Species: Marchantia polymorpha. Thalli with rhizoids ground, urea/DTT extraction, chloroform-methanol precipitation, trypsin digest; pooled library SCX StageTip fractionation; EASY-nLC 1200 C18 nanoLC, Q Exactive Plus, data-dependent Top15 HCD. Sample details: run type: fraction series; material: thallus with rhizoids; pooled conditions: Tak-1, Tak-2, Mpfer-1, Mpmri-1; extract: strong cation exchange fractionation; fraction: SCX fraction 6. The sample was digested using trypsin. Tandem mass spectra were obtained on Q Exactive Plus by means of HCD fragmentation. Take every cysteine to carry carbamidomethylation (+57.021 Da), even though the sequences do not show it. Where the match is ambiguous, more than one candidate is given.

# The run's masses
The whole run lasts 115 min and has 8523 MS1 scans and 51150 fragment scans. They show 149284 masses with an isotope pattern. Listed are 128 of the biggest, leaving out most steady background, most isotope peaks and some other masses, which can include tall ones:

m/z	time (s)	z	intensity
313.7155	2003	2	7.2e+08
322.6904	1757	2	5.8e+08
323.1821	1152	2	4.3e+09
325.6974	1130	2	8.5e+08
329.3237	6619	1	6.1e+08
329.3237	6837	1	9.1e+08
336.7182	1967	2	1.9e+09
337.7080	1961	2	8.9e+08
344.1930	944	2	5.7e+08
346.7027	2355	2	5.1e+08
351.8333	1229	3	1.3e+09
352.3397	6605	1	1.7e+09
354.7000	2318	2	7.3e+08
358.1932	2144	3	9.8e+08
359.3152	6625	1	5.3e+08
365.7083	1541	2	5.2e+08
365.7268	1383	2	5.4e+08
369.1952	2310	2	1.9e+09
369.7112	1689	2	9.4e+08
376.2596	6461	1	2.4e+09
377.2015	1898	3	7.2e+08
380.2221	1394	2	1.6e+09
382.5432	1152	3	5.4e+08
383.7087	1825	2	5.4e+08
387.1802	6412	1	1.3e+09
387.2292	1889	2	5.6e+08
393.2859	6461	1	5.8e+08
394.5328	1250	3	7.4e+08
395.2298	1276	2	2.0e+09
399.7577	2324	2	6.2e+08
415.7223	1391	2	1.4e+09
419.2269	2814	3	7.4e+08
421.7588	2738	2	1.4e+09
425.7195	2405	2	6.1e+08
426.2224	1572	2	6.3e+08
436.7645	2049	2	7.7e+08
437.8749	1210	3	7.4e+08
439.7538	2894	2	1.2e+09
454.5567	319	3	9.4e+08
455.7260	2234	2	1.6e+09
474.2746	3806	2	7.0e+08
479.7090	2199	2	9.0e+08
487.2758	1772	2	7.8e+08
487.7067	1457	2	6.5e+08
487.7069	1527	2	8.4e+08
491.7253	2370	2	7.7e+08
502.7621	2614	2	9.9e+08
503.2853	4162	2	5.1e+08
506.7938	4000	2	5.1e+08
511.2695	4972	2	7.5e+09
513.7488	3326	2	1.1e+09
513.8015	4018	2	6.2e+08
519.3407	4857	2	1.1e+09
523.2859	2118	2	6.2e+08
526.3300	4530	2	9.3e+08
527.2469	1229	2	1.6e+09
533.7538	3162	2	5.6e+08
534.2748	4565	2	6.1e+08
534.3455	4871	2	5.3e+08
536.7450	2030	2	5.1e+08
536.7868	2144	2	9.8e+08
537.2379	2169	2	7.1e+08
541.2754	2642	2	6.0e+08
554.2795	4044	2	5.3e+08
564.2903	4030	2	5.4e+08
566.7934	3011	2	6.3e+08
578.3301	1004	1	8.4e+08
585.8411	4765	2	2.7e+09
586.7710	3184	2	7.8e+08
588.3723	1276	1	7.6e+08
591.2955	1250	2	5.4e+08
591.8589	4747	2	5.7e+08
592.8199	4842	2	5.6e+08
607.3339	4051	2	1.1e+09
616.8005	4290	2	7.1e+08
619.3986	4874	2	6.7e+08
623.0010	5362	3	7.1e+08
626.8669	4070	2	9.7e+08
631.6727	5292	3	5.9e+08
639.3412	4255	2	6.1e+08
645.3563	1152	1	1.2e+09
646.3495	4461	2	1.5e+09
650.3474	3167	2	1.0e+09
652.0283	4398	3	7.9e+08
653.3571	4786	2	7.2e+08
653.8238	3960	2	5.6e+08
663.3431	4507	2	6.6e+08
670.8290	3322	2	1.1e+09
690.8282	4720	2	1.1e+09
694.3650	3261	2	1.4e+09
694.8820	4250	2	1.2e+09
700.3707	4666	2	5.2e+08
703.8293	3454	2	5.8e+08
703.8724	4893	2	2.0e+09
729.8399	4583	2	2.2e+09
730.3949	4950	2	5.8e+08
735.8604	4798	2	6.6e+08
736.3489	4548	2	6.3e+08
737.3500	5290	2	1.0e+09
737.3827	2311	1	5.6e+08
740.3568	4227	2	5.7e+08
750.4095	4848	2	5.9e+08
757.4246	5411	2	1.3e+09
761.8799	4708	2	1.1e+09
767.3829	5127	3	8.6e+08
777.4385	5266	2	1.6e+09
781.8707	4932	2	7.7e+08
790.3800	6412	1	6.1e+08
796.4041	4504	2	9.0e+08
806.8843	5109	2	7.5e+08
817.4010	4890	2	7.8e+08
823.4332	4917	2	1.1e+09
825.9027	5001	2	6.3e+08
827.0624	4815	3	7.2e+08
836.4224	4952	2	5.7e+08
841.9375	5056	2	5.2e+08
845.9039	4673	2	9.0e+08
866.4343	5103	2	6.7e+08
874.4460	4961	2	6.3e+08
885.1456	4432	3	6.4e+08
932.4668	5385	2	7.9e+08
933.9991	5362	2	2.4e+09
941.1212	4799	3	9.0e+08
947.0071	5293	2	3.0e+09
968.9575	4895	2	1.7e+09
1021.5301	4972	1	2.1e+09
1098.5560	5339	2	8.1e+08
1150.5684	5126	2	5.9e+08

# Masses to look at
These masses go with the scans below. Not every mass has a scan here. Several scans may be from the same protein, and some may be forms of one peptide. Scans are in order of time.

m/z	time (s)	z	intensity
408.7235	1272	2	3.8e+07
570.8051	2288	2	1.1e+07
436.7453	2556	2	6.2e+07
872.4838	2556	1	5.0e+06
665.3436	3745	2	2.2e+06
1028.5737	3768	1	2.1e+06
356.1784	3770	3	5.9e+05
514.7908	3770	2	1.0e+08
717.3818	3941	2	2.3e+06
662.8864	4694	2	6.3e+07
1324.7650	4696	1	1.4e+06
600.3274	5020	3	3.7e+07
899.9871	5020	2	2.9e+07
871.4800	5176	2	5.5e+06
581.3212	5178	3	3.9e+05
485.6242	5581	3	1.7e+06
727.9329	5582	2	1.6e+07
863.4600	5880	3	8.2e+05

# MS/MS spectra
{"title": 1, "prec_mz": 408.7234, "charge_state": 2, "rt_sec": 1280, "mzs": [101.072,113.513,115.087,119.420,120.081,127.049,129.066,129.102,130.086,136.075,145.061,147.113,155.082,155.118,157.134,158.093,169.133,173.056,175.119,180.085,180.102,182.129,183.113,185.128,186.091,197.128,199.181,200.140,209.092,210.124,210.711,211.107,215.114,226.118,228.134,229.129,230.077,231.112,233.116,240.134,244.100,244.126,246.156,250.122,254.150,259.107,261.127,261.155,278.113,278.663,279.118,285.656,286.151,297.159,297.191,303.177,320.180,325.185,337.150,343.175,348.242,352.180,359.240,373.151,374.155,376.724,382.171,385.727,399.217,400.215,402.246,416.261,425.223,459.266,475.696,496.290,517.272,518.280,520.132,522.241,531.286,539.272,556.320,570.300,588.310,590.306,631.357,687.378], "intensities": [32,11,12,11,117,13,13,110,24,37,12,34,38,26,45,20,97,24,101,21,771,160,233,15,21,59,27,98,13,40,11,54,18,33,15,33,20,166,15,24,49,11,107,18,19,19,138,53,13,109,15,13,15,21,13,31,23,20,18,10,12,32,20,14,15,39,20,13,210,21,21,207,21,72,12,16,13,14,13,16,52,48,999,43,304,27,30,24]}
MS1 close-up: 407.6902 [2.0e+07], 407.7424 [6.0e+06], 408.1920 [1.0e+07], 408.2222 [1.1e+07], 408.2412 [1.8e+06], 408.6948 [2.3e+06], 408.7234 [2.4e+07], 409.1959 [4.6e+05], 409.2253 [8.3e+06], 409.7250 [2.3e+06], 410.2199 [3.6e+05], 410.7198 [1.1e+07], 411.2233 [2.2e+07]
Best candidate: LM(+15.99)PGVAGR
Assignment confidence: 0.99
Other candidates: none close
Source protein: 3,4-dihydroxy-2-butanone kinase (AXG93_3415s1380, A0A176WEB1)
What each peak is: 556.320 -> y6, 261.127 -> b2, 278.663 -> y6^2, 175.119 -> y1, 459.266 -> y5, 197.128 -> b2-CH4SO, 376.724 -> precursor-CH4SO^2, 352.180 -> y7^2, 303.177 -> y3, 320.180 -> y7-CH4SO^2, 402.246 -> y4, 158.093 -> y1-NH3, 325.185 -> int PGVA, 254.150 -> int PGV, 215.114 -> y2-NH3, 228.134 -> int GVA, 286.151 -> y3-NH3

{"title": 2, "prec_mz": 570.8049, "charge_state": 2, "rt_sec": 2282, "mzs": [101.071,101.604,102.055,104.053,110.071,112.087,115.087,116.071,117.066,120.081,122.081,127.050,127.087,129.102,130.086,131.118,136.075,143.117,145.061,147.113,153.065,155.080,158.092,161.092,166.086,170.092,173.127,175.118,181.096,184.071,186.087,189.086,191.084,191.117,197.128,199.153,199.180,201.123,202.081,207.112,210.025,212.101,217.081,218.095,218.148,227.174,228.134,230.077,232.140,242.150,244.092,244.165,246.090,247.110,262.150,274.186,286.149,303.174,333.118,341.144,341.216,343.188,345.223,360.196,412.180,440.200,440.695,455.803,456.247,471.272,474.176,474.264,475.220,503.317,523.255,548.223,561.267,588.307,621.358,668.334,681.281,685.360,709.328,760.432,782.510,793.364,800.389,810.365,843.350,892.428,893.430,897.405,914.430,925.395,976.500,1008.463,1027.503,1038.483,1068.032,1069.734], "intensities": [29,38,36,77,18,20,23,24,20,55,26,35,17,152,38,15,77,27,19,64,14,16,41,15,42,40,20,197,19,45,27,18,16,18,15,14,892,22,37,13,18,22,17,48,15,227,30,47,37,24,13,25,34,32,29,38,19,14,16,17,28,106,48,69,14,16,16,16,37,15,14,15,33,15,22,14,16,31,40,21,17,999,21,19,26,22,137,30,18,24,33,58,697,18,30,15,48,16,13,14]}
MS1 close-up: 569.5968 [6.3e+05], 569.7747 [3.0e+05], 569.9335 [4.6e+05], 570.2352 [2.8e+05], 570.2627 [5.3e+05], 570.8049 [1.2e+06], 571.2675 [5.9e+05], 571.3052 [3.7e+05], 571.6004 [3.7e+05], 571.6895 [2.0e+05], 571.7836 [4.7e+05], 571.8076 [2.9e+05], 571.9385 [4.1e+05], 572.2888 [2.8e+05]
Best candidate: LINDPNEAVR
Assignment confidence: 0.99
Other candidates: none close
Source protein: 3,4-dihydroxy-2-butanone kinase (AXG93_3415s1380, A0A176WEB1)
What each peak is: 685.360 -> y6, 199.180 -> a2, 914.430 -> y8, 227.174 -> b2, 175.118 -> y1, 800.389 -> y7, 897.405 -> y8-NH3, 1027.503 -> y9, 345.223 -> y3, 230.077 -> int ND, 158.092 -> y1-NH3, 274.186 -> y2, 202.081 -> int ND-CO, 456.247 -> b4, 102.055 -> imm E, 588.307 -> y5, 228.134 -> int IN, 341.216 -> b3, 212.101 -> int PN, 668.334 -> y6-NH3, 112.087 -> imm R-NH3, 341.144 -> int PNE, 474.264 -> y4, 412.180 -> int PNEA, 244.092 -> int NE

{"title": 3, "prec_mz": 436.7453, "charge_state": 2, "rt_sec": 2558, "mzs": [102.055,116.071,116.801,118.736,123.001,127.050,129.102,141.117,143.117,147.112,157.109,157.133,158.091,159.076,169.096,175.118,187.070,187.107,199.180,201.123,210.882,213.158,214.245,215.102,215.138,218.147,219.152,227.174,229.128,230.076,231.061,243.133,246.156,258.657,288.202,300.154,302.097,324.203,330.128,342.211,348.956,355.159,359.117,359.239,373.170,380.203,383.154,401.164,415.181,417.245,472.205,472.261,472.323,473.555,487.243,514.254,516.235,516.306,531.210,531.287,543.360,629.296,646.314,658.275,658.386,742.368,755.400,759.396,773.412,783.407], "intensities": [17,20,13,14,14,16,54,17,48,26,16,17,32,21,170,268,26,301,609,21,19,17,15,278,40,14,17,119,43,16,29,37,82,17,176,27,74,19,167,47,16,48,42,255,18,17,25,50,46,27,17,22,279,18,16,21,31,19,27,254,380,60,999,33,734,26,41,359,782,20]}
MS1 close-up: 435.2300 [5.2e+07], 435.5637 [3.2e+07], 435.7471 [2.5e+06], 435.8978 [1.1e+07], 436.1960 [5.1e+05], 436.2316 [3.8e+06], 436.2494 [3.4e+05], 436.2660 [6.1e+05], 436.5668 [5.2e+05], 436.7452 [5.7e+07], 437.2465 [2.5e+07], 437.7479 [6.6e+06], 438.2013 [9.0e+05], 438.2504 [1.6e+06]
Best candidate: VDDAILAR
Assignment confidence: 0.99
Other candidates: none close
Source protein: 3,4-dihydroxy-2-butanone kinase (AXG93_3415s1380, A0A176WEB1)
What each peak is: 773.412 -> y7, 658.386 -> y6, 199.180 -> int IL-CO, 543.360 -> y5, 187.107 -> a2, 472.323 -> y4, 215.102 -> b2, 175.118 -> y1, 359.239 -> y3, 330.128 -> b3, 227.174 -> int IL, 246.156 -> y2, 302.097 -> int DDA, 401.164 -> b4, 342.211 -> y3-NH3, 415.181 -> int DDAI, 229.128 -> y2-NH3, 755.400 -> y7-H2O, 158.091 -> y1-NH3, 231.061 -> int DD, 300.154 -> int DAI, 187.070 -> int DA, 383.154 -> b4-H2O, 159.076 -> int DA-CO, 514.254 -> b5, 373.170 -> a4, 157.109 -> y1-H2O

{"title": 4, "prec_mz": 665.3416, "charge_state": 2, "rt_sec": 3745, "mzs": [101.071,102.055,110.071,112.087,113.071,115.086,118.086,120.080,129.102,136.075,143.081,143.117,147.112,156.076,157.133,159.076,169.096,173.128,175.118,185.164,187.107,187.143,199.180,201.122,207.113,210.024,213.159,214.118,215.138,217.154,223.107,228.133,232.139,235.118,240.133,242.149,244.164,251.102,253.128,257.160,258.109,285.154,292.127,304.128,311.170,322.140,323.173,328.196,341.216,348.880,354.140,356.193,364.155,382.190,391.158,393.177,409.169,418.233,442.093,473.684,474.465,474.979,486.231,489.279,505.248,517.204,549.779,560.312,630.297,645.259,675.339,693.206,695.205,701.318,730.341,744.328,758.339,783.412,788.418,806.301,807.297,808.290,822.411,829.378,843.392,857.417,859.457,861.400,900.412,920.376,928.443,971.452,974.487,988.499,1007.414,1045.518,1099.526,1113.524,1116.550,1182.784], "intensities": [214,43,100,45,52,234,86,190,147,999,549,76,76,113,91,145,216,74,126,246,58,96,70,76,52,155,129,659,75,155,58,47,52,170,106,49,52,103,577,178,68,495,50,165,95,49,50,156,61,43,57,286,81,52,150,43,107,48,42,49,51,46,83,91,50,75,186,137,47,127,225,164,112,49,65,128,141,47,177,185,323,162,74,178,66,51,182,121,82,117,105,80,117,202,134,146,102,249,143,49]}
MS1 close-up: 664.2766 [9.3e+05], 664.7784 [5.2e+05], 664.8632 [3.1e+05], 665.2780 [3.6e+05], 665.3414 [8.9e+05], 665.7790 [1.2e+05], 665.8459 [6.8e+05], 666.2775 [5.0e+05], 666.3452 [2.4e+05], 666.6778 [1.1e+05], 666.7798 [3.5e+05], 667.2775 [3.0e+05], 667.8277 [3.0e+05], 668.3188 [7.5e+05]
Best candidate: AAAAAISEHYQVV
Assignment confidence: 0.99
Other candidates: none close
Source protein: 3,4-dihydroxy-2-butanone kinase (AXG93_3415s1380, A0A176WEB1)
What each peak is: 136.075 -> imm Y, 214.118 -> b3, 143.081 -> b2, 285.154 -> b4, 356.193 -> b5, 1113.524 -> b11, 115.086 -> a2, 101.071 -> imm Q, 549.779 -> y10-H2O^2, 257.160 -> a4, 328.196 -> a5, 217.154 -> y2, 1045.518 -> y9, 1116.550 -> y10, 861.400 -> y7, 974.487 -> y8, 1099.526 -> y10-NH3, 110.071 -> imm H, 118.086 -> y1, 517.204 -> int SEHY, 822.411 -> b9, 843.392 -> y7-H2O, 354.140 -> int SEH, 102.055 -> imm E
Another precursor seems to contribute: IVQEALDAASVGR (2+), giving 175.118 -> y1, 213.159 -> b2, 232.139 -> y2, 341.216 -> b3, 489.279 -> y5, 560.312 -> y6, 675.339 -> y7, 788.418 -> y8, 859.457 -> y9, 988.499 -> y10

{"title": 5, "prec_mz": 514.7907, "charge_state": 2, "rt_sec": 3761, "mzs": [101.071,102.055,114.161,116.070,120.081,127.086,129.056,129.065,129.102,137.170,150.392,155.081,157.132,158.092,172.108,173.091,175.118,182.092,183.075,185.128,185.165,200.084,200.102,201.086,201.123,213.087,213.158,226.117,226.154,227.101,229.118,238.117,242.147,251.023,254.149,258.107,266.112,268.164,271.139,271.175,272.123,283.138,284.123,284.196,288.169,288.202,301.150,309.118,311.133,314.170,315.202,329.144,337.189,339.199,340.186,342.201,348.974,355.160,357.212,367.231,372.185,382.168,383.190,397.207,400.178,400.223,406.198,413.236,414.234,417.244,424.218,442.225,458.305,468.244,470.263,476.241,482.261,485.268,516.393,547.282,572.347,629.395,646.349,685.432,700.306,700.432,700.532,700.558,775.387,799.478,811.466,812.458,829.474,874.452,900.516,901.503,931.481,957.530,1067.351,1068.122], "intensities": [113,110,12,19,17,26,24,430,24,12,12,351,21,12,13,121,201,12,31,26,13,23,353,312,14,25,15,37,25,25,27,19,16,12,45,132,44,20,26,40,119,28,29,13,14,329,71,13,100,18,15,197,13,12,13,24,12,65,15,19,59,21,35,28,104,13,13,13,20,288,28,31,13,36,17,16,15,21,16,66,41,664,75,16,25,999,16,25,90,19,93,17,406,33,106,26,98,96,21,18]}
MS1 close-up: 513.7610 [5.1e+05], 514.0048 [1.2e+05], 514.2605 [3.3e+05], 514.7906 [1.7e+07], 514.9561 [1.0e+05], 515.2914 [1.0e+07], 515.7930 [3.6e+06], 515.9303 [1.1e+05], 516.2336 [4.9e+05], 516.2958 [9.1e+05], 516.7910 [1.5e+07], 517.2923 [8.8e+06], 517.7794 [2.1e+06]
Best candidate: AGAEALVELR
Assignment confidence: 0.99
Other candidates: none close
Source protein: 3,4-dihydroxy-2-butanone kinase (AXG93_3415s1380, A0A176WEB1)
What each peak is: 700.432 -> y6, 629.395 -> y5, 129.065 -> b2, 829.474 -> y7, 200.102 -> b3, 288.202 -> y2, 201.086 -> int AE, 417.244 -> y3, 175.118 -> y1, 329.144 -> b4, 258.107 -> int GAE, 173.091 -> int AE-CO, 272.123 -> int AEA, 101.071 -> a2, 102.055 -> imm E, 900.516 -> y8, 400.178 -> b5, 311.133 -> b4-H2O, 957.530 -> y9, 811.466 -> y7-H2O, 301.150 -> a4, 372.185 -> a5, 271.175 -> y2-NH3, 183.075 -> int AE-H2O, 229.118 -> int VE, 185.128 -> int AL, 342.201 -> int LVE, 382.168 -> b5-H2O, 157.132 -> int AL-CO, 314.170 -> int EAL, 470.263 -> y9-H2O^2, 315.202 -> y5^2, 213.158 -> int LV, 201.123 -> int VE-CO, 172.108 -> a3, 185.165 -> int LV-CO, 413.236 -> int EALV, 284.196 -> int ALV, 182.092 -> b3-H2O, 158.092 -> y1-NH3

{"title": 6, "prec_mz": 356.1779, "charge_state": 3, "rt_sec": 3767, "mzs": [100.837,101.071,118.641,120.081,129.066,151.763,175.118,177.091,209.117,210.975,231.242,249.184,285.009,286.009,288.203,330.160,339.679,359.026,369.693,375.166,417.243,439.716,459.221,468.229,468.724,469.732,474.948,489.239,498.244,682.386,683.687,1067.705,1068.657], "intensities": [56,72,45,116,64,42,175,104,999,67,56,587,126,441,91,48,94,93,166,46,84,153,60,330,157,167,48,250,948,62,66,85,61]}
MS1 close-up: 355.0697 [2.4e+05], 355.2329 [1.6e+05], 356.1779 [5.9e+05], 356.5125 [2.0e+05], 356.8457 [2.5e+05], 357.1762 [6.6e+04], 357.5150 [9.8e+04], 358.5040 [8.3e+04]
Relative to scan 5, the neutral mass is about 37.95 Da heavier. Recurring here: that scan's b2, y1 and y2.
Best candidate: AGAEALVELR and a calcium ion in place of two protons (+37.947 Da), position not fixed by the fragments
Assignment confidence: 0.90
Other candidates: none close
Source protein: 3,4-dihydroxy-2-butanone kinase (AXG93_3415s1380, A0A176WEB1)
What each peak is: 498.244 -> y9^2, 489.239 -> y9-H2O^2, 175.118 -> y1, 469.732 -> y8^2, 369.693 -> y6^2, 288.203 -> y2, 101.071 -> a2, 129.066 -> b2

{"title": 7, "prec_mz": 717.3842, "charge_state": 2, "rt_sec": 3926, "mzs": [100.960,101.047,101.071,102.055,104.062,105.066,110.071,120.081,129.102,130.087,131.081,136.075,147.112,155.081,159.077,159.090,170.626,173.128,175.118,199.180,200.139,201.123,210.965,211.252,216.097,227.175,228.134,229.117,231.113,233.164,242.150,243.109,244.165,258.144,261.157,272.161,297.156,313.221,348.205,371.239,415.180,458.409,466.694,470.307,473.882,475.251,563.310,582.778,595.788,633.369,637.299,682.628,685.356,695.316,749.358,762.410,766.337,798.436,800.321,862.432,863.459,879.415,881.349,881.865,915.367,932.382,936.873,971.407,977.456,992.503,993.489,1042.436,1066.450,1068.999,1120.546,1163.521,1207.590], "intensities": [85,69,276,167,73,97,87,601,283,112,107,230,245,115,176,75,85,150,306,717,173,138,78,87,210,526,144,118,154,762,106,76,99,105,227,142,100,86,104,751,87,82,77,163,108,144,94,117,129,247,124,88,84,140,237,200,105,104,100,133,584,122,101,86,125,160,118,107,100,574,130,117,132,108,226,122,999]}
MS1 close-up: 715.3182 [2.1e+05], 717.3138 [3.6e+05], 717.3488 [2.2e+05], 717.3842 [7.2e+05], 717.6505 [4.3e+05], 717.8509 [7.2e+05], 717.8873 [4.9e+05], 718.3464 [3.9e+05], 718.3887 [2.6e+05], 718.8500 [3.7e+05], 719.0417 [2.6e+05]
Best candidate: ILSQETQ(+0.98)YVPVR
Assignment confidence: 0.99
Other candidates: none close
Source protein: 3,4-dihydroxy-2-butanone kinase (AXG93_3415s1380, A0A176WEB1)
What each peak is: 1207.590 -> y10, 371.239 -> y3, 199.180 -> a2, 863.459 -> y7, 992.503 -> y8, 227.175 -> b2, 175.118 -> y1, 101.071 -> imm Q, 633.369 -> y5, 136.075 -> imm Y, 762.410 -> y6, 102.055 -> imm E, 470.307 -> y4, 595.788 -> y10-NH3^2

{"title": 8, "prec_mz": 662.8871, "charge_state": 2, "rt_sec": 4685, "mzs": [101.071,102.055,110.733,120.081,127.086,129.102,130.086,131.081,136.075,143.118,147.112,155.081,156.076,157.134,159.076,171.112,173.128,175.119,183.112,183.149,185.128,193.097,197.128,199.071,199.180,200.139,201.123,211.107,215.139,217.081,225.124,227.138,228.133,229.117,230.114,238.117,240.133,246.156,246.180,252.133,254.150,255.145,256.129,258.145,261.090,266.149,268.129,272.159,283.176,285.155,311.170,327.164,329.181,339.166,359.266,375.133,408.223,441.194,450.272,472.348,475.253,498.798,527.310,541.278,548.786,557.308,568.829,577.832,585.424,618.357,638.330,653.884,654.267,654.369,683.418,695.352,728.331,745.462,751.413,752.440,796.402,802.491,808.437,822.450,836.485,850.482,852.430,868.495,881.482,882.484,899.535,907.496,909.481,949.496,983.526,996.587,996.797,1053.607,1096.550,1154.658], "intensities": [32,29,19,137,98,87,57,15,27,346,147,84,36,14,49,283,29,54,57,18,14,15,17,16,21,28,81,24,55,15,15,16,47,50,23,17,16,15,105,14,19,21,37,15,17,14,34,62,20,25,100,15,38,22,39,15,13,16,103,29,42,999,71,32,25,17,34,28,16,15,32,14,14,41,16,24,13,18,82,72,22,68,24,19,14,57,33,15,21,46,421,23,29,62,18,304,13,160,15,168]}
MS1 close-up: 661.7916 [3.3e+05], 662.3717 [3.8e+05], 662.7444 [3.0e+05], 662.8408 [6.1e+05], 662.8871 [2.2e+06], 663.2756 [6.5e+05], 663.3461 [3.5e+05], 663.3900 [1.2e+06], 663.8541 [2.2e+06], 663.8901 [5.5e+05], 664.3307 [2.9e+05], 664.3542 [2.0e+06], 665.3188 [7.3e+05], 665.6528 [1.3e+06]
Best candidate: AVTGPPGCLLIVK
Assignment confidence: 0.99
Other candidates: none close
Source protein: 3,4-dihydroxy-2-butanone kinase (AXG93_3415s1380, A0A176WEB1)
What each peak is: 498.798 -> y9^2, 899.535 -> y8, 143.118 -> a2, 996.587 -> y9, 171.112 -> b2, 1154.658 -> y11, 1053.607 -> y10, 147.112 -> y1, 246.180 -> y2, 450.272 -> y8^2, 311.170 -> b4-H2O, 127.086 -> int GP-CO, 129.102 -> y1-H2O, 155.081 -> int GP, 201.123 -> int VT, 527.310 -> y10^2, 802.491 -> y7, 272.159 -> b3, 130.086 -> y1-NH3, 183.112 -> int VT-H2O, 159.076 -> int TG, 654.369 -> precursor-NH3^2, 359.266 -> y3, 329.181 -> b4, 256.129 -> int TGP, 568.829 -> y11-H2O^2, 541.278 -> int PGCLL, 638.330 -> int PPGCLL, 472.348 -> y4, 173.128 -> int VT-CO, 577.832 -> y11^2, 254.150 -> b3-H2O, 745.462 -> y6, 238.117 -> int TGP-H2O, 240.133 -> int VTG-H2O, 131.081 -> int TG-CO, 258.145 -> int VTG, 618.357 -> y12-H2O^2, 653.884 -> precursor-H2O^2, 252.133 -> int GPP, 408.223 -> b5-H2O

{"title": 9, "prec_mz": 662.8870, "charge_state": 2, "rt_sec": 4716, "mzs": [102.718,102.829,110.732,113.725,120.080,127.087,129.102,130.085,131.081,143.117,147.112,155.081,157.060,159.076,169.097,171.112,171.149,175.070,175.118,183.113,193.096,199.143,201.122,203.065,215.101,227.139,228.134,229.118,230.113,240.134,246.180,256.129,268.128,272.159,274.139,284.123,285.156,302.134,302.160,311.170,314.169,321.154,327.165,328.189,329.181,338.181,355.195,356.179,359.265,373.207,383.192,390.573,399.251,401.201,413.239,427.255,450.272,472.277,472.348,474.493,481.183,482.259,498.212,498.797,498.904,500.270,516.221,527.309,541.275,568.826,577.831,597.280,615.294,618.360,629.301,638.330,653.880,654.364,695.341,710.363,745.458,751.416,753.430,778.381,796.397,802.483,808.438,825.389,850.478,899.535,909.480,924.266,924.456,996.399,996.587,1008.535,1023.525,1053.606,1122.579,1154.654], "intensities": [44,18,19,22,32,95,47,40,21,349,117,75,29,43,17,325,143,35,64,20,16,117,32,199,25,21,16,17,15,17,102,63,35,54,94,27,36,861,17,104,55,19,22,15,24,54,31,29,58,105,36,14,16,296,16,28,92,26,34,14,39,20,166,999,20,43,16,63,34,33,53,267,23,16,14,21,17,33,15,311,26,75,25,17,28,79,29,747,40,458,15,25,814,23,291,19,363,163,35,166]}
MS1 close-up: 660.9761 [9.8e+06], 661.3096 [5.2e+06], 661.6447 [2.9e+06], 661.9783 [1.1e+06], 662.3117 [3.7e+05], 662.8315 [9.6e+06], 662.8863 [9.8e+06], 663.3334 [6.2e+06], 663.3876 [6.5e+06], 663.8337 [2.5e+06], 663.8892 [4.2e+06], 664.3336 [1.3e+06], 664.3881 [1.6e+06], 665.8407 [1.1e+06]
The same precursor as scan 8. Recurring here: that scan's y8, y8^2, y9, y9^2, y10, y10^2, y11 and y11^2.
Best candidate: AVTGPPGCLLIVK
Assignment confidence: 0.99
Other candidates: none close
Source protein: 3,4-dihydroxy-2-butanone kinase (AXG93_3415s1380, A0A176WEB1)
What each peak is: 498.797 -> y9^2, 899.535 -> y8, 143.117 -> a2, 171.112 -> b2, 996.587 -> y9, 1154.654 -> y11, 1053.606 -> y10, 147.112 -> y1, 311.170 -> b4-H2O, 246.180 -> y2, 450.272 -> y8^2, 802.483 -> y7, 256.129 -> int TGP, 527.309 -> y10^2, 359.265 -> y3, 272.159 -> b3, 577.831 -> y11^2, 129.102 -> y1-H2O, 130.085 -> y1-NH3, 472.348 -> y4, 541.275 -> int PGCLL, 654.364 -> int PGCLLI, 568.826 -> y11-H2O^2, 355.195 -> int VTGP, 745.458 -> y6, 329.181 -> b4, 638.330 -> int PPGCLL, 653.880 -> precursor-H2O^2, 618.360 -> y12-H2O^2
Another precursor seems to contribute: SDVVVDIVCYR (2+), giving 175.118 -> y1, 203.065 -> b2, 302.134 -> b3, 338.181 -> y2, 401.201 -> b4, 498.212 -> y3, 500.270 -> b5, 597.280 -> y4, 615.294 -> b6, 710.363 -> y5, 825.389 -> y6, 924.456 -> y7, 1023.525 -> y8

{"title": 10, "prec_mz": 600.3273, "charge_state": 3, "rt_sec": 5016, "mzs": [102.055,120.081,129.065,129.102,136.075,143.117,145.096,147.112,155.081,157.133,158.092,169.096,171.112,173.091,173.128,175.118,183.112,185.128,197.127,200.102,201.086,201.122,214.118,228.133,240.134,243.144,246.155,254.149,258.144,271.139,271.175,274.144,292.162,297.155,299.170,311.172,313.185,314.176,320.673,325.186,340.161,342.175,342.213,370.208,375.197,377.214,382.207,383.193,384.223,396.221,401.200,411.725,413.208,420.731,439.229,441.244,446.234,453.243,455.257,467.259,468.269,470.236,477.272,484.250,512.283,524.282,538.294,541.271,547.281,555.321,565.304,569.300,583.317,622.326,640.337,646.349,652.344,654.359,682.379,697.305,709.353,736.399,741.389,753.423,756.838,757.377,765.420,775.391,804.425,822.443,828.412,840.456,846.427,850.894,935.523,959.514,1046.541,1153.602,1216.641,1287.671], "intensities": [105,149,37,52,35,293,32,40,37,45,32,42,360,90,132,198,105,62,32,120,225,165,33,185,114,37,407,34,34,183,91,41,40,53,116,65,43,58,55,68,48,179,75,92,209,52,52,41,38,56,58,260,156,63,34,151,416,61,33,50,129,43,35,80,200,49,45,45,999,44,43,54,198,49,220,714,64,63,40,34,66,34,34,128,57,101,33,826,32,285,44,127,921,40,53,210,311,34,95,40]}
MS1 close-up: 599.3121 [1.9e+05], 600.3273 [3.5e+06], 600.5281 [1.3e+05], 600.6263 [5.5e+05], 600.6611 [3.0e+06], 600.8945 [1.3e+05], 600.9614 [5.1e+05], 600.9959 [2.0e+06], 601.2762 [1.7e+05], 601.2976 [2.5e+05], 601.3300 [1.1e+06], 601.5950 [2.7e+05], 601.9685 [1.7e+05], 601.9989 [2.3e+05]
Best candidate: VAGAAAAAGLSLAEVTAEAR
Assignment confidence: 0.99
Other candidates: none close
Source protein: 3,4-dihydroxy-2-butanone kinase (AXG93_3415s1380, A0A176WEB1)
What each peak is: 547.281 -> y5, 846.427 -> y8, 775.391 -> y7, 646.349 -> y6, 446.234 -> y4, 246.155 -> y2, 171.112 -> b2, 1046.541 -> y10, 143.117 -> a2, 822.443 -> b11-H2O, 201.086 -> int AE, 640.337 -> b9, 959.514 -> y9, 375.197 -> y3, 512.283 -> b7, 175.118 -> y1, 583.317 -> b8, 228.133 -> b3, 271.139 -> int AGAA, 201.122 -> int LS, 441.244 -> b6, 173.128 -> int LS-CO, 753.423 -> b10, 840.456 -> b11, 200.102 -> int AGA, 299.170 -> b4, 240.134 -> int GLS-H2O, 183.112 -> int LS-H2O, 102.055 -> imm E, 757.377 -> y7-H2O, 1216.641 -> y12, 370.208 -> b5, 271.175 -> a4, 173.091 -> int TA, 342.213 -> a5, 185.128 -> int LA, 401.200 -> int SLAE, 935.523 -> b12-H2O, 622.326 -> b9-H2O, 157.133 -> int LA-CO, 828.412 -> y8-H2O, 555.321 -> a8, 313.185 -> int AAGL, 565.304 -> b8-H2O, 274.144 -> y5^2, 129.065 -> int AG, 155.081 -> int TA-H2O, 258.144 -> int GLS, 214.118 -> int AAA, 158.092 -> y1-NH3, 145.096 -> int TA-CO

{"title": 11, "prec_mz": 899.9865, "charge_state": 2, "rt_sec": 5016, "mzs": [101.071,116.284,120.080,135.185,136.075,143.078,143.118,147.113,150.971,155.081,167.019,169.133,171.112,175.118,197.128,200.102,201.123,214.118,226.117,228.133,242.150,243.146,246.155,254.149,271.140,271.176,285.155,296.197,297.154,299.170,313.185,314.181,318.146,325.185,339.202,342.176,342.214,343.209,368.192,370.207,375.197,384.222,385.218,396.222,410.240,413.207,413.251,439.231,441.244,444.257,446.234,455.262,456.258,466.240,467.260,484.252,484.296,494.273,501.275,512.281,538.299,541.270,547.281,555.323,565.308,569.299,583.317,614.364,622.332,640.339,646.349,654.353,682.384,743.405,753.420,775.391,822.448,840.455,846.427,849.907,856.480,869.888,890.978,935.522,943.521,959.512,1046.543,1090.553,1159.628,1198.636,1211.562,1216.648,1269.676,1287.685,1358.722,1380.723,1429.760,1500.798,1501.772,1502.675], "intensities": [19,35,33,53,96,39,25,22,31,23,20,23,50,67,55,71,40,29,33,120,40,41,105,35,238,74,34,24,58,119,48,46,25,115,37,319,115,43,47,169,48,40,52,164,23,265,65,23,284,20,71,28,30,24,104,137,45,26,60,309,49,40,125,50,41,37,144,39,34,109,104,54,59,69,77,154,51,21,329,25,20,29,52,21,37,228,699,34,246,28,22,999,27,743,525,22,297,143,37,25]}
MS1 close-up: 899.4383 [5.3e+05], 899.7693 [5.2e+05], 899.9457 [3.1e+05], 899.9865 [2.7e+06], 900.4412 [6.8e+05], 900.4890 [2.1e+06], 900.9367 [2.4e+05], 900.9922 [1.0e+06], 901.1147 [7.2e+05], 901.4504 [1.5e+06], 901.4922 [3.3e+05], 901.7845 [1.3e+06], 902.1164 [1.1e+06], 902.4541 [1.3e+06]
Same neutral mass as scan 10, in a different charge state and at about the same time. Recurring here: that scan's y4, y5, y6, y7, y8, y9, y10 and y12.
Best candidate: VAGAAAAAGLSLAEVTAEAR
Assignment confidence: 0.99
Other candidates: none close
Source protein: 3,4-dihydroxy-2-butanone kinase (AXG93_3415s1380, A0A176WEB1)
What each peak is: 1216.648 -> y12, 1287.685 -> y13, 1046.543 -> y10, 1358.722 -> y14, 846.427 -> y8, 512.281 -> b7, 1429.760 -> y15, 441.244 -> b6, 1159.628 -> y11, 271.140 -> int AGAA, 959.512 -> y9, 370.207 -> b5, 775.391 -> y7, 583.317 -> b8, 1500.798 -> y16, 547.281 -> y5, 228.133 -> b3, 299.170 -> b4, 342.214 -> a5, 640.339 -> b9, 246.155 -> y2, 646.349 -> y6, 753.420 -> b10, 271.176 -> a4, 200.102 -> int AGA, 446.234 -> y4, 175.118 -> y1, 413.251 -> a6, 890.978 -> precursor-H2O^2, 822.448 -> b11-H2O, 555.323 -> a8, 171.112 -> b2, 313.185 -> int AAGL, 375.197 -> y3, 565.308 -> b8-H2O, 242.150 -> int AGL, 201.123 -> int LS, 622.332 -> b9-H2O, 285.155 -> int AAAA, 214.118 -> int AAA, 1198.636 -> y12-H2O, 1269.676 -> y13-H2O, 494.273 -> b7-H2O, 143.118 -> a2, 840.455 -> b11, 935.522 -> b12-H2O

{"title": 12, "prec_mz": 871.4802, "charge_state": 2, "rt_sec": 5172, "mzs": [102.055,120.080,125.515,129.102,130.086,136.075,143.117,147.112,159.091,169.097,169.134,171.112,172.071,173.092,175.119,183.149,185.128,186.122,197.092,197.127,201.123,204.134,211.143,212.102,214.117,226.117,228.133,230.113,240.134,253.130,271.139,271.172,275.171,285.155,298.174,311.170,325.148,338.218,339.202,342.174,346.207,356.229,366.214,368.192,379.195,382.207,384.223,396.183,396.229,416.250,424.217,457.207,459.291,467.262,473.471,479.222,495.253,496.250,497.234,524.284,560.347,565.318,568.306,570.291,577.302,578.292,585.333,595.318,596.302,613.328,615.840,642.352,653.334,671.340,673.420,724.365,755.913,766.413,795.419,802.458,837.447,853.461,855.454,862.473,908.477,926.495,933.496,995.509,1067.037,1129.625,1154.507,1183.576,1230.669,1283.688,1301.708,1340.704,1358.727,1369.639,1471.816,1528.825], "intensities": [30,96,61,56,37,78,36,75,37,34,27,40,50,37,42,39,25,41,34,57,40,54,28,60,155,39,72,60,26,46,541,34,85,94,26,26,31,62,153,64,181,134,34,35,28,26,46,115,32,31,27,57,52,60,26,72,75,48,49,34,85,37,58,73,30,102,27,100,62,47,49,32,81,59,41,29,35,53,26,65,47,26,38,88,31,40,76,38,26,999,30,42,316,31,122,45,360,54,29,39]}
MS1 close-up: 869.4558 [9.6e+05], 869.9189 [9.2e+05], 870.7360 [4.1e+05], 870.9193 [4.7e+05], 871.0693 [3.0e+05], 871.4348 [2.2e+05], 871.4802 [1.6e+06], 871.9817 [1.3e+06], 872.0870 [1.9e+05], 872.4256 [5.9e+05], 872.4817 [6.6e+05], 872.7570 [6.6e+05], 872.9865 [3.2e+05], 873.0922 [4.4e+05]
Best candidate: VNGLGATPVMELTIAAGK
Assignment confidence: 0.98
Other candidates: none close
Source protein: 3,4-dihydroxy-2-butanone kinase (AXG93_3415s1380, A0A176WEB1)
What each peak is: 1129.625 -> y11, 271.139 -> b3, 1358.727 -> y14, 1230.669 -> y12, 346.207 -> y4, 214.117 -> b2, 356.229 -> a4, 1301.708 -> y13, 595.318 -> b7-H2O, 285.155 -> int NGL, 862.473 -> precursor-H2O^2, 275.171 -> y3, 933.496 -> y9, 495.253 -> b6-NH3, 147.112 -> y1, 570.291 -> int PVMEL, 228.133 -> int GLG, 802.458 -> y8, 342.174 -> int NGLG, 596.302 -> b7-NH3, 230.113 -> int GAT, 212.102 -> int GAT-H2O, 671.340 -> int PVMELT, 457.207 -> int PVME, 197.127 -> int PV, 129.102 -> y1-H2O, 204.134 -> y2, 459.291 -> y5, 172.071 -> int NG, 615.840 -> y12^2, 613.328 -> b7, 384.223 -> b4, 253.130 -> b3-H2O, 186.122 -> a2, 673.420 -> y7, 171.112 -> int GL, 1528.825 -> y16, 565.318 -> y11^2, 130.086 -> y1-NH3, 173.092 -> int AT, 143.117 -> int GL-CO, 755.913 -> y16-H2O^2, 366.214 -> b4-H2O, 197.092 -> b2-NH3, 642.352 -> y13-H2O^2, 102.055 -> imm E, 1471.816 -> y15, 169.134 -> int PV-CO, 585.333 -> a7, 424.217 -> b5-NH3, 298.174 -> int TPV, 185.128 -> int IA

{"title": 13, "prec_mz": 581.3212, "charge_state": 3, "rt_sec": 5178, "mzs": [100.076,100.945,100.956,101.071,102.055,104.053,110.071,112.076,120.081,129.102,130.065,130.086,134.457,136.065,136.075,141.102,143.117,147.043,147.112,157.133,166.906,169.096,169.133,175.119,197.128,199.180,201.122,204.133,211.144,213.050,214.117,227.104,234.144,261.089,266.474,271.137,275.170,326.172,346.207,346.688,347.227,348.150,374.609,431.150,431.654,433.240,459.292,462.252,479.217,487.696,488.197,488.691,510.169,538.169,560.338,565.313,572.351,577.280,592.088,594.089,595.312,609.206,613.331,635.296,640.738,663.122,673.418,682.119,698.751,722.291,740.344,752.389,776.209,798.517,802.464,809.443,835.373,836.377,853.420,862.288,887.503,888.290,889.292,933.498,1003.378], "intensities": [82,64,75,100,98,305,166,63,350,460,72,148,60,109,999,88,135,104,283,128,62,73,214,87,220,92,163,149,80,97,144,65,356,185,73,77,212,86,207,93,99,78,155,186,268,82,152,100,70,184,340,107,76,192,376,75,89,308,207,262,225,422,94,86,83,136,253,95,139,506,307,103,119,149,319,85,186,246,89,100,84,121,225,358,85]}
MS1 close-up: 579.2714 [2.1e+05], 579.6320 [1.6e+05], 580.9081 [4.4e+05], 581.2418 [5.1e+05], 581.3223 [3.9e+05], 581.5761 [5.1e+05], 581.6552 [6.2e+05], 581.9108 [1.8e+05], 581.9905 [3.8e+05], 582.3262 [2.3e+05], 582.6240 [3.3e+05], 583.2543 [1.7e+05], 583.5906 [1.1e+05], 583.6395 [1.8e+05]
The same neutral mass as scan 12, in a different charge state and at about the same time. Shared peaks include that scan's y2, y3, y4, y5, y7, y8, y9 and y11^2.
Best candidate: VNGLGATPVMELTIAAGK
Assignment confidence: 0.99
Other candidates: none close
Source protein: 3,4-dihydroxy-2-butanone kinase (AXG93_3415s1380, A0A176WEB1)
What each peak is: 129.102 -> y1-H2O, 560.338 -> y6, 933.498 -> y9, 802.464 -> y8, 104.053 -> imm M, 147.112 -> y1, 673.418 -> y7, 595.312 -> b7-H2O, 275.170 -> y3, 346.207 -> y4, 459.292 -> y5, 204.133 -> y2, 130.086 -> y1-NH3, 214.117 -> b2, 102.055 -> imm E, 613.331 -> b7, 809.443 -> b9, 271.137 -> b3, 565.313 -> y11^2

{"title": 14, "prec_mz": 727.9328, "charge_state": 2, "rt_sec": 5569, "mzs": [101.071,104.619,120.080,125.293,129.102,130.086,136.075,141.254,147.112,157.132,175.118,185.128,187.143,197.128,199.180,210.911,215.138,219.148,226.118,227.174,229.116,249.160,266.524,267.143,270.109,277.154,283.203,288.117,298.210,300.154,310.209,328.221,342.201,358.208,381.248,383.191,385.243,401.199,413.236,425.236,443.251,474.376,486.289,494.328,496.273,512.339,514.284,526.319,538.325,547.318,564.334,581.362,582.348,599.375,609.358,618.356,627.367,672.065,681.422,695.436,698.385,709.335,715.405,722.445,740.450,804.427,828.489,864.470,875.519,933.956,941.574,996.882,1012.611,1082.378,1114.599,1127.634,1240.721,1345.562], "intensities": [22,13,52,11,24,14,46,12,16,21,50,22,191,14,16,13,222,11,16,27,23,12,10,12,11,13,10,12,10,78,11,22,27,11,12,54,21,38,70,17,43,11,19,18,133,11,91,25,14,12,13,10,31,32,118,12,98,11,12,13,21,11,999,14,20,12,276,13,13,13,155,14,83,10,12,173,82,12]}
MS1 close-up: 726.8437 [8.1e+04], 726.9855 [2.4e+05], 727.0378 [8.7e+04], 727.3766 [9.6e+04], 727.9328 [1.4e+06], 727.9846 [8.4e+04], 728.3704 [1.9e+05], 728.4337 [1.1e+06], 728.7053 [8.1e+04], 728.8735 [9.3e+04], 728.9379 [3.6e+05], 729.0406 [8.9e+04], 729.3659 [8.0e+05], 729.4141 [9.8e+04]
Best candidate: TLLDALIPASTALR
Assignment confidence: 0.99
Other candidates: none close
Source protein: 3,4-dihydroxy-2-butanone kinase (AXG93_3415s1380, A0A176WEB1)
What each peak is: 715.405 -> y7, 828.489 -> y8, 215.138 -> b2, 187.143 -> a2, 1127.634 -> y11, 941.574 -> y9, 496.273 -> b5-H2O, 609.358 -> b6-H2O, 627.367 -> b6, 514.284 -> b5, 1012.611 -> y10, 1240.721 -> y12, 300.154 -> int LDA, 413.236 -> int LLDA, 175.118 -> y1, 443.251 -> b4, 599.375 -> a6, 342.201 -> int LLD, 227.174 -> int LL, 229.116 -> int LD, 328.221 -> b3, 185.128 -> int AL, 157.132 -> int AL-CO, 698.385 -> y7-NH3, 740.450 -> b7, 486.289 -> a5, 425.236 -> b4-H2O, 199.180 -> int LL-CO, 722.445 -> b7-H2O, 197.128 -> b2-H2O, 547.318 -> y5, 618.356 -> y6, 310.209 -> b3-H2O, 358.208 -> y7^2, 298.210 -> int ALI

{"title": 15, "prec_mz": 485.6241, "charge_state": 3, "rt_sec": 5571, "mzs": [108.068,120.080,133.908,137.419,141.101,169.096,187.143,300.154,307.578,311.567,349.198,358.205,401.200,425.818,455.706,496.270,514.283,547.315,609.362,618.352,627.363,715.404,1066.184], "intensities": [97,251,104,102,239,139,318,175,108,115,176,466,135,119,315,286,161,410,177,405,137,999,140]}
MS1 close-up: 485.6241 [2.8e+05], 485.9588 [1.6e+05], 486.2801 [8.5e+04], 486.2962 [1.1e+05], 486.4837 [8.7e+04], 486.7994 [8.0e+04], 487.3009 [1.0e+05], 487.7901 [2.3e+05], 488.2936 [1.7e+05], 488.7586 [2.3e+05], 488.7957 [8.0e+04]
The same neutral mass as scan 14, at another charge and at about the same time. Recurring here: scan 14's b5, b6, y5, y6, y7 and y7^2.
Best candidate: TLLDALIPASTALR
Assignment confidence: 0.90
Other candidates: none close
Source protein: 3,4-dihydroxy-2-butanone kinase (AXG93_3415s1380, A0A176WEB1)
What each peak is: 715.404 -> y7, 358.205 -> y7^2, 547.315 -> y5, 618.352 -> y6, 187.143 -> a2, 496.270 -> b5-H2O, 141.101 -> int PA-CO, 609.362 -> b6-H2O, 349.198 -> y7-H2O^2, 300.154 -> int LDA, 514.283 -> b5, 169.096 -> int PA, 627.363 -> b6

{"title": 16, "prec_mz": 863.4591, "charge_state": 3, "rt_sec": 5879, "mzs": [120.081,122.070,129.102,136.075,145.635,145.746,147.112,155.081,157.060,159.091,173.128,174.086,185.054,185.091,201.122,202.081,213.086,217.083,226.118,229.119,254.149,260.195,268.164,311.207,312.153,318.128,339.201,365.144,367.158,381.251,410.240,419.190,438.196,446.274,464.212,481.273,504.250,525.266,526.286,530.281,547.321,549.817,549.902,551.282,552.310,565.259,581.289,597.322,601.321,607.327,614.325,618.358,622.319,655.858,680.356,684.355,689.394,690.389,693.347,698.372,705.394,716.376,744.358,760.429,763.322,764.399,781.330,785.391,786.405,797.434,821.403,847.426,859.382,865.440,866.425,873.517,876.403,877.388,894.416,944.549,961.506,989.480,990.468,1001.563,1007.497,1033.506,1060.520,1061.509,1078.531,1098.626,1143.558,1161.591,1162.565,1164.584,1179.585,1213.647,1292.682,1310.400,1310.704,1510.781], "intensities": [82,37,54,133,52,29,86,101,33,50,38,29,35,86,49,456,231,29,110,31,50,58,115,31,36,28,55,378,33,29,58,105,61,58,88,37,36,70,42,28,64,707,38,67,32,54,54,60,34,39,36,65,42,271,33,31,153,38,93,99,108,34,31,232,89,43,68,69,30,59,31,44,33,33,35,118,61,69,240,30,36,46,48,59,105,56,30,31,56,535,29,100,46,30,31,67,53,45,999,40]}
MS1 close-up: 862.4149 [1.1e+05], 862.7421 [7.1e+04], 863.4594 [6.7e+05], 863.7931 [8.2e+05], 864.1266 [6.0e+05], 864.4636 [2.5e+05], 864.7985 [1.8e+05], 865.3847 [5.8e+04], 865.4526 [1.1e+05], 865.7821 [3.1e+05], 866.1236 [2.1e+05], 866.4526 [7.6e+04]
Best candidate: SNYVTSEILATVPDPGALAAATWIK
Assignment confidence: 0.99
Other candidates: none close
Source protein: 3,4-dihydroxy-2-butanone kinase (AXG93_3415s1380, A0A176WEB1)
What each peak is: 1310.704 -> y13, 549.817 -> y11^2, 1098.626 -> y11, 202.081 -> b2, 365.144 -> b3, 655.858 -> y13^2, 894.416 -> b8, 760.429 -> y7, 213.086 -> int PD, 689.394 -> y6, 136.075 -> imm Y, 873.517 -> y8, 226.118 -> int PGA, 705.394 -> y14^2, 1007.497 -> b9, 155.081 -> int PG, 763.322 -> b7-H2O, 464.212 -> b4, 185.091 -> int PD-CO, 147.112 -> y1, 877.388 -> b8-NH3, 781.330 -> b7, 551.282 -> int PDPGAL, 1213.647 -> y12, 618.358 -> y5, 547.321 -> y4, 876.403 -> b8-H2O, 438.196 -> int PDPGA, 1001.563 -> y10, 260.195 -> y2, 446.274 -> y3, 410.240 -> int PGALA, 1078.531 -> b10, 339.201 -> int PGAL, 129.102 -> y1-H2O, 565.259 -> b5, 1292.682 -> y13-H2O, 159.091 -> imm W, 201.122 -> int VT, 990.468 -> b9-NH3, 989.480 -> b9-H2O, 1162.565 -> b11-NH3, 607.327 -> y12^2, 173.128 -> int VT-CO, 481.273 -> int PGALAA, 312.153 -> int VPD, 185.054 -> b2-NH3, 866.425 -> a8, 367.158 -> int PDPG, 1061.509 -> b10-NH3, 1179.585 -> b11, 1060.520 -> b10-H2O, 944.549 -> y9, 217.083 -> int SE, 174.086 -> a2, 318.128 -> int TSE

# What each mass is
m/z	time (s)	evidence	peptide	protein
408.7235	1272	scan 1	LM(+15.99)PGVAGR	3,4-dihydroxy-2-butanone kinase (A0A176WEB1)
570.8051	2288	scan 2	LINDPNEAVR	3,4-dihydroxy-2-butanone kinase (A0A176WEB1)
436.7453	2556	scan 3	VDDAILAR	3,4-dihydroxy-2-butanone kinase (A0A176WEB1)
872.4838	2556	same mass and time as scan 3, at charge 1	VDDAILAR	3,4-dihydroxy-2-butanone kinase (A0A176WEB1)
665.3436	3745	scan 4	AAAAAISEHYQVV	3,4-dihydroxy-2-butanone kinase (A0A176WEB1)
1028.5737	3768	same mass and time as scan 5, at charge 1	AGAEALVELR	3,4-dihydroxy-2-butanone kinase (A0A176WEB1)
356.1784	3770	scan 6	AGAEALVELR with a calcium ion in place of two protons (+37.947 Da) (unlocalised)	3,4-dihydroxy-2-butanone kinase (A0A176WEB1)
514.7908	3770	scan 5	AGAEALVELR	3,4-dihydroxy-2-butanone kinase (A0A176WEB1)
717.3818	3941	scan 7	ILSQETQ(+0.98)YVPVR	3,4-dihydroxy-2-butanone kinase (A0A176WEB1)
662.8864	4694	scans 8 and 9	AVTGPPGCLLIVK	3,4-dihydroxy-2-butanone kinase (A0A176WEB1)
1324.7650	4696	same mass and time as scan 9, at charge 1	AVTGPPGCLLIVK	3,4-dihydroxy-2-butanone kinase (A0A176WEB1)
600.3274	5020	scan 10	VAGAAAAAGLSLAEVTAEAR	3,4-dihydroxy-2-butanone kinase (A0A176WEB1)
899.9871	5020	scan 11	VAGAAAAAGLSLAEVTAEAR	3,4-dihydroxy-2-butanone kinase (A0A176WEB1)
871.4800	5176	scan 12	VNGLGATPVMELTIAAGK	3,4-dihydroxy-2-butanone kinase (A0A176WEB1)
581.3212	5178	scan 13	VNGLGATPVMELTIAAGK	3,4-dihydroxy-2-butanone kinase (A0A176WEB1)
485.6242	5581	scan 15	TLLDALIPASTALR	3,4-dihydroxy-2-butanone kinase (A0A176WEB1)
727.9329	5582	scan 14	TLLDALIPASTALR	3,4-dihydroxy-2-butanone kinase (A0A176WEB1)
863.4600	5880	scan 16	SNYVTSEILATVPDPGALAAATWIK	3,4-dihydroxy-2-butanone kinase (A0A176WEB1)

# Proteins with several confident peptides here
- Scans 1, 2, 3, 4, 5, 6, 7, 8, 9, 10, 11, 12, 13, 14, 15 and 16: 11 peptides of 3,4-dihydroxy-2-butanone kinase (AXG93_3415s1380, A0A176WEB1). These scans cover residues 7-16, 100-112, 167-186, 249-260, 269-286, 323-330, 387-396, 505-518 and 547-592 of its 592 residues.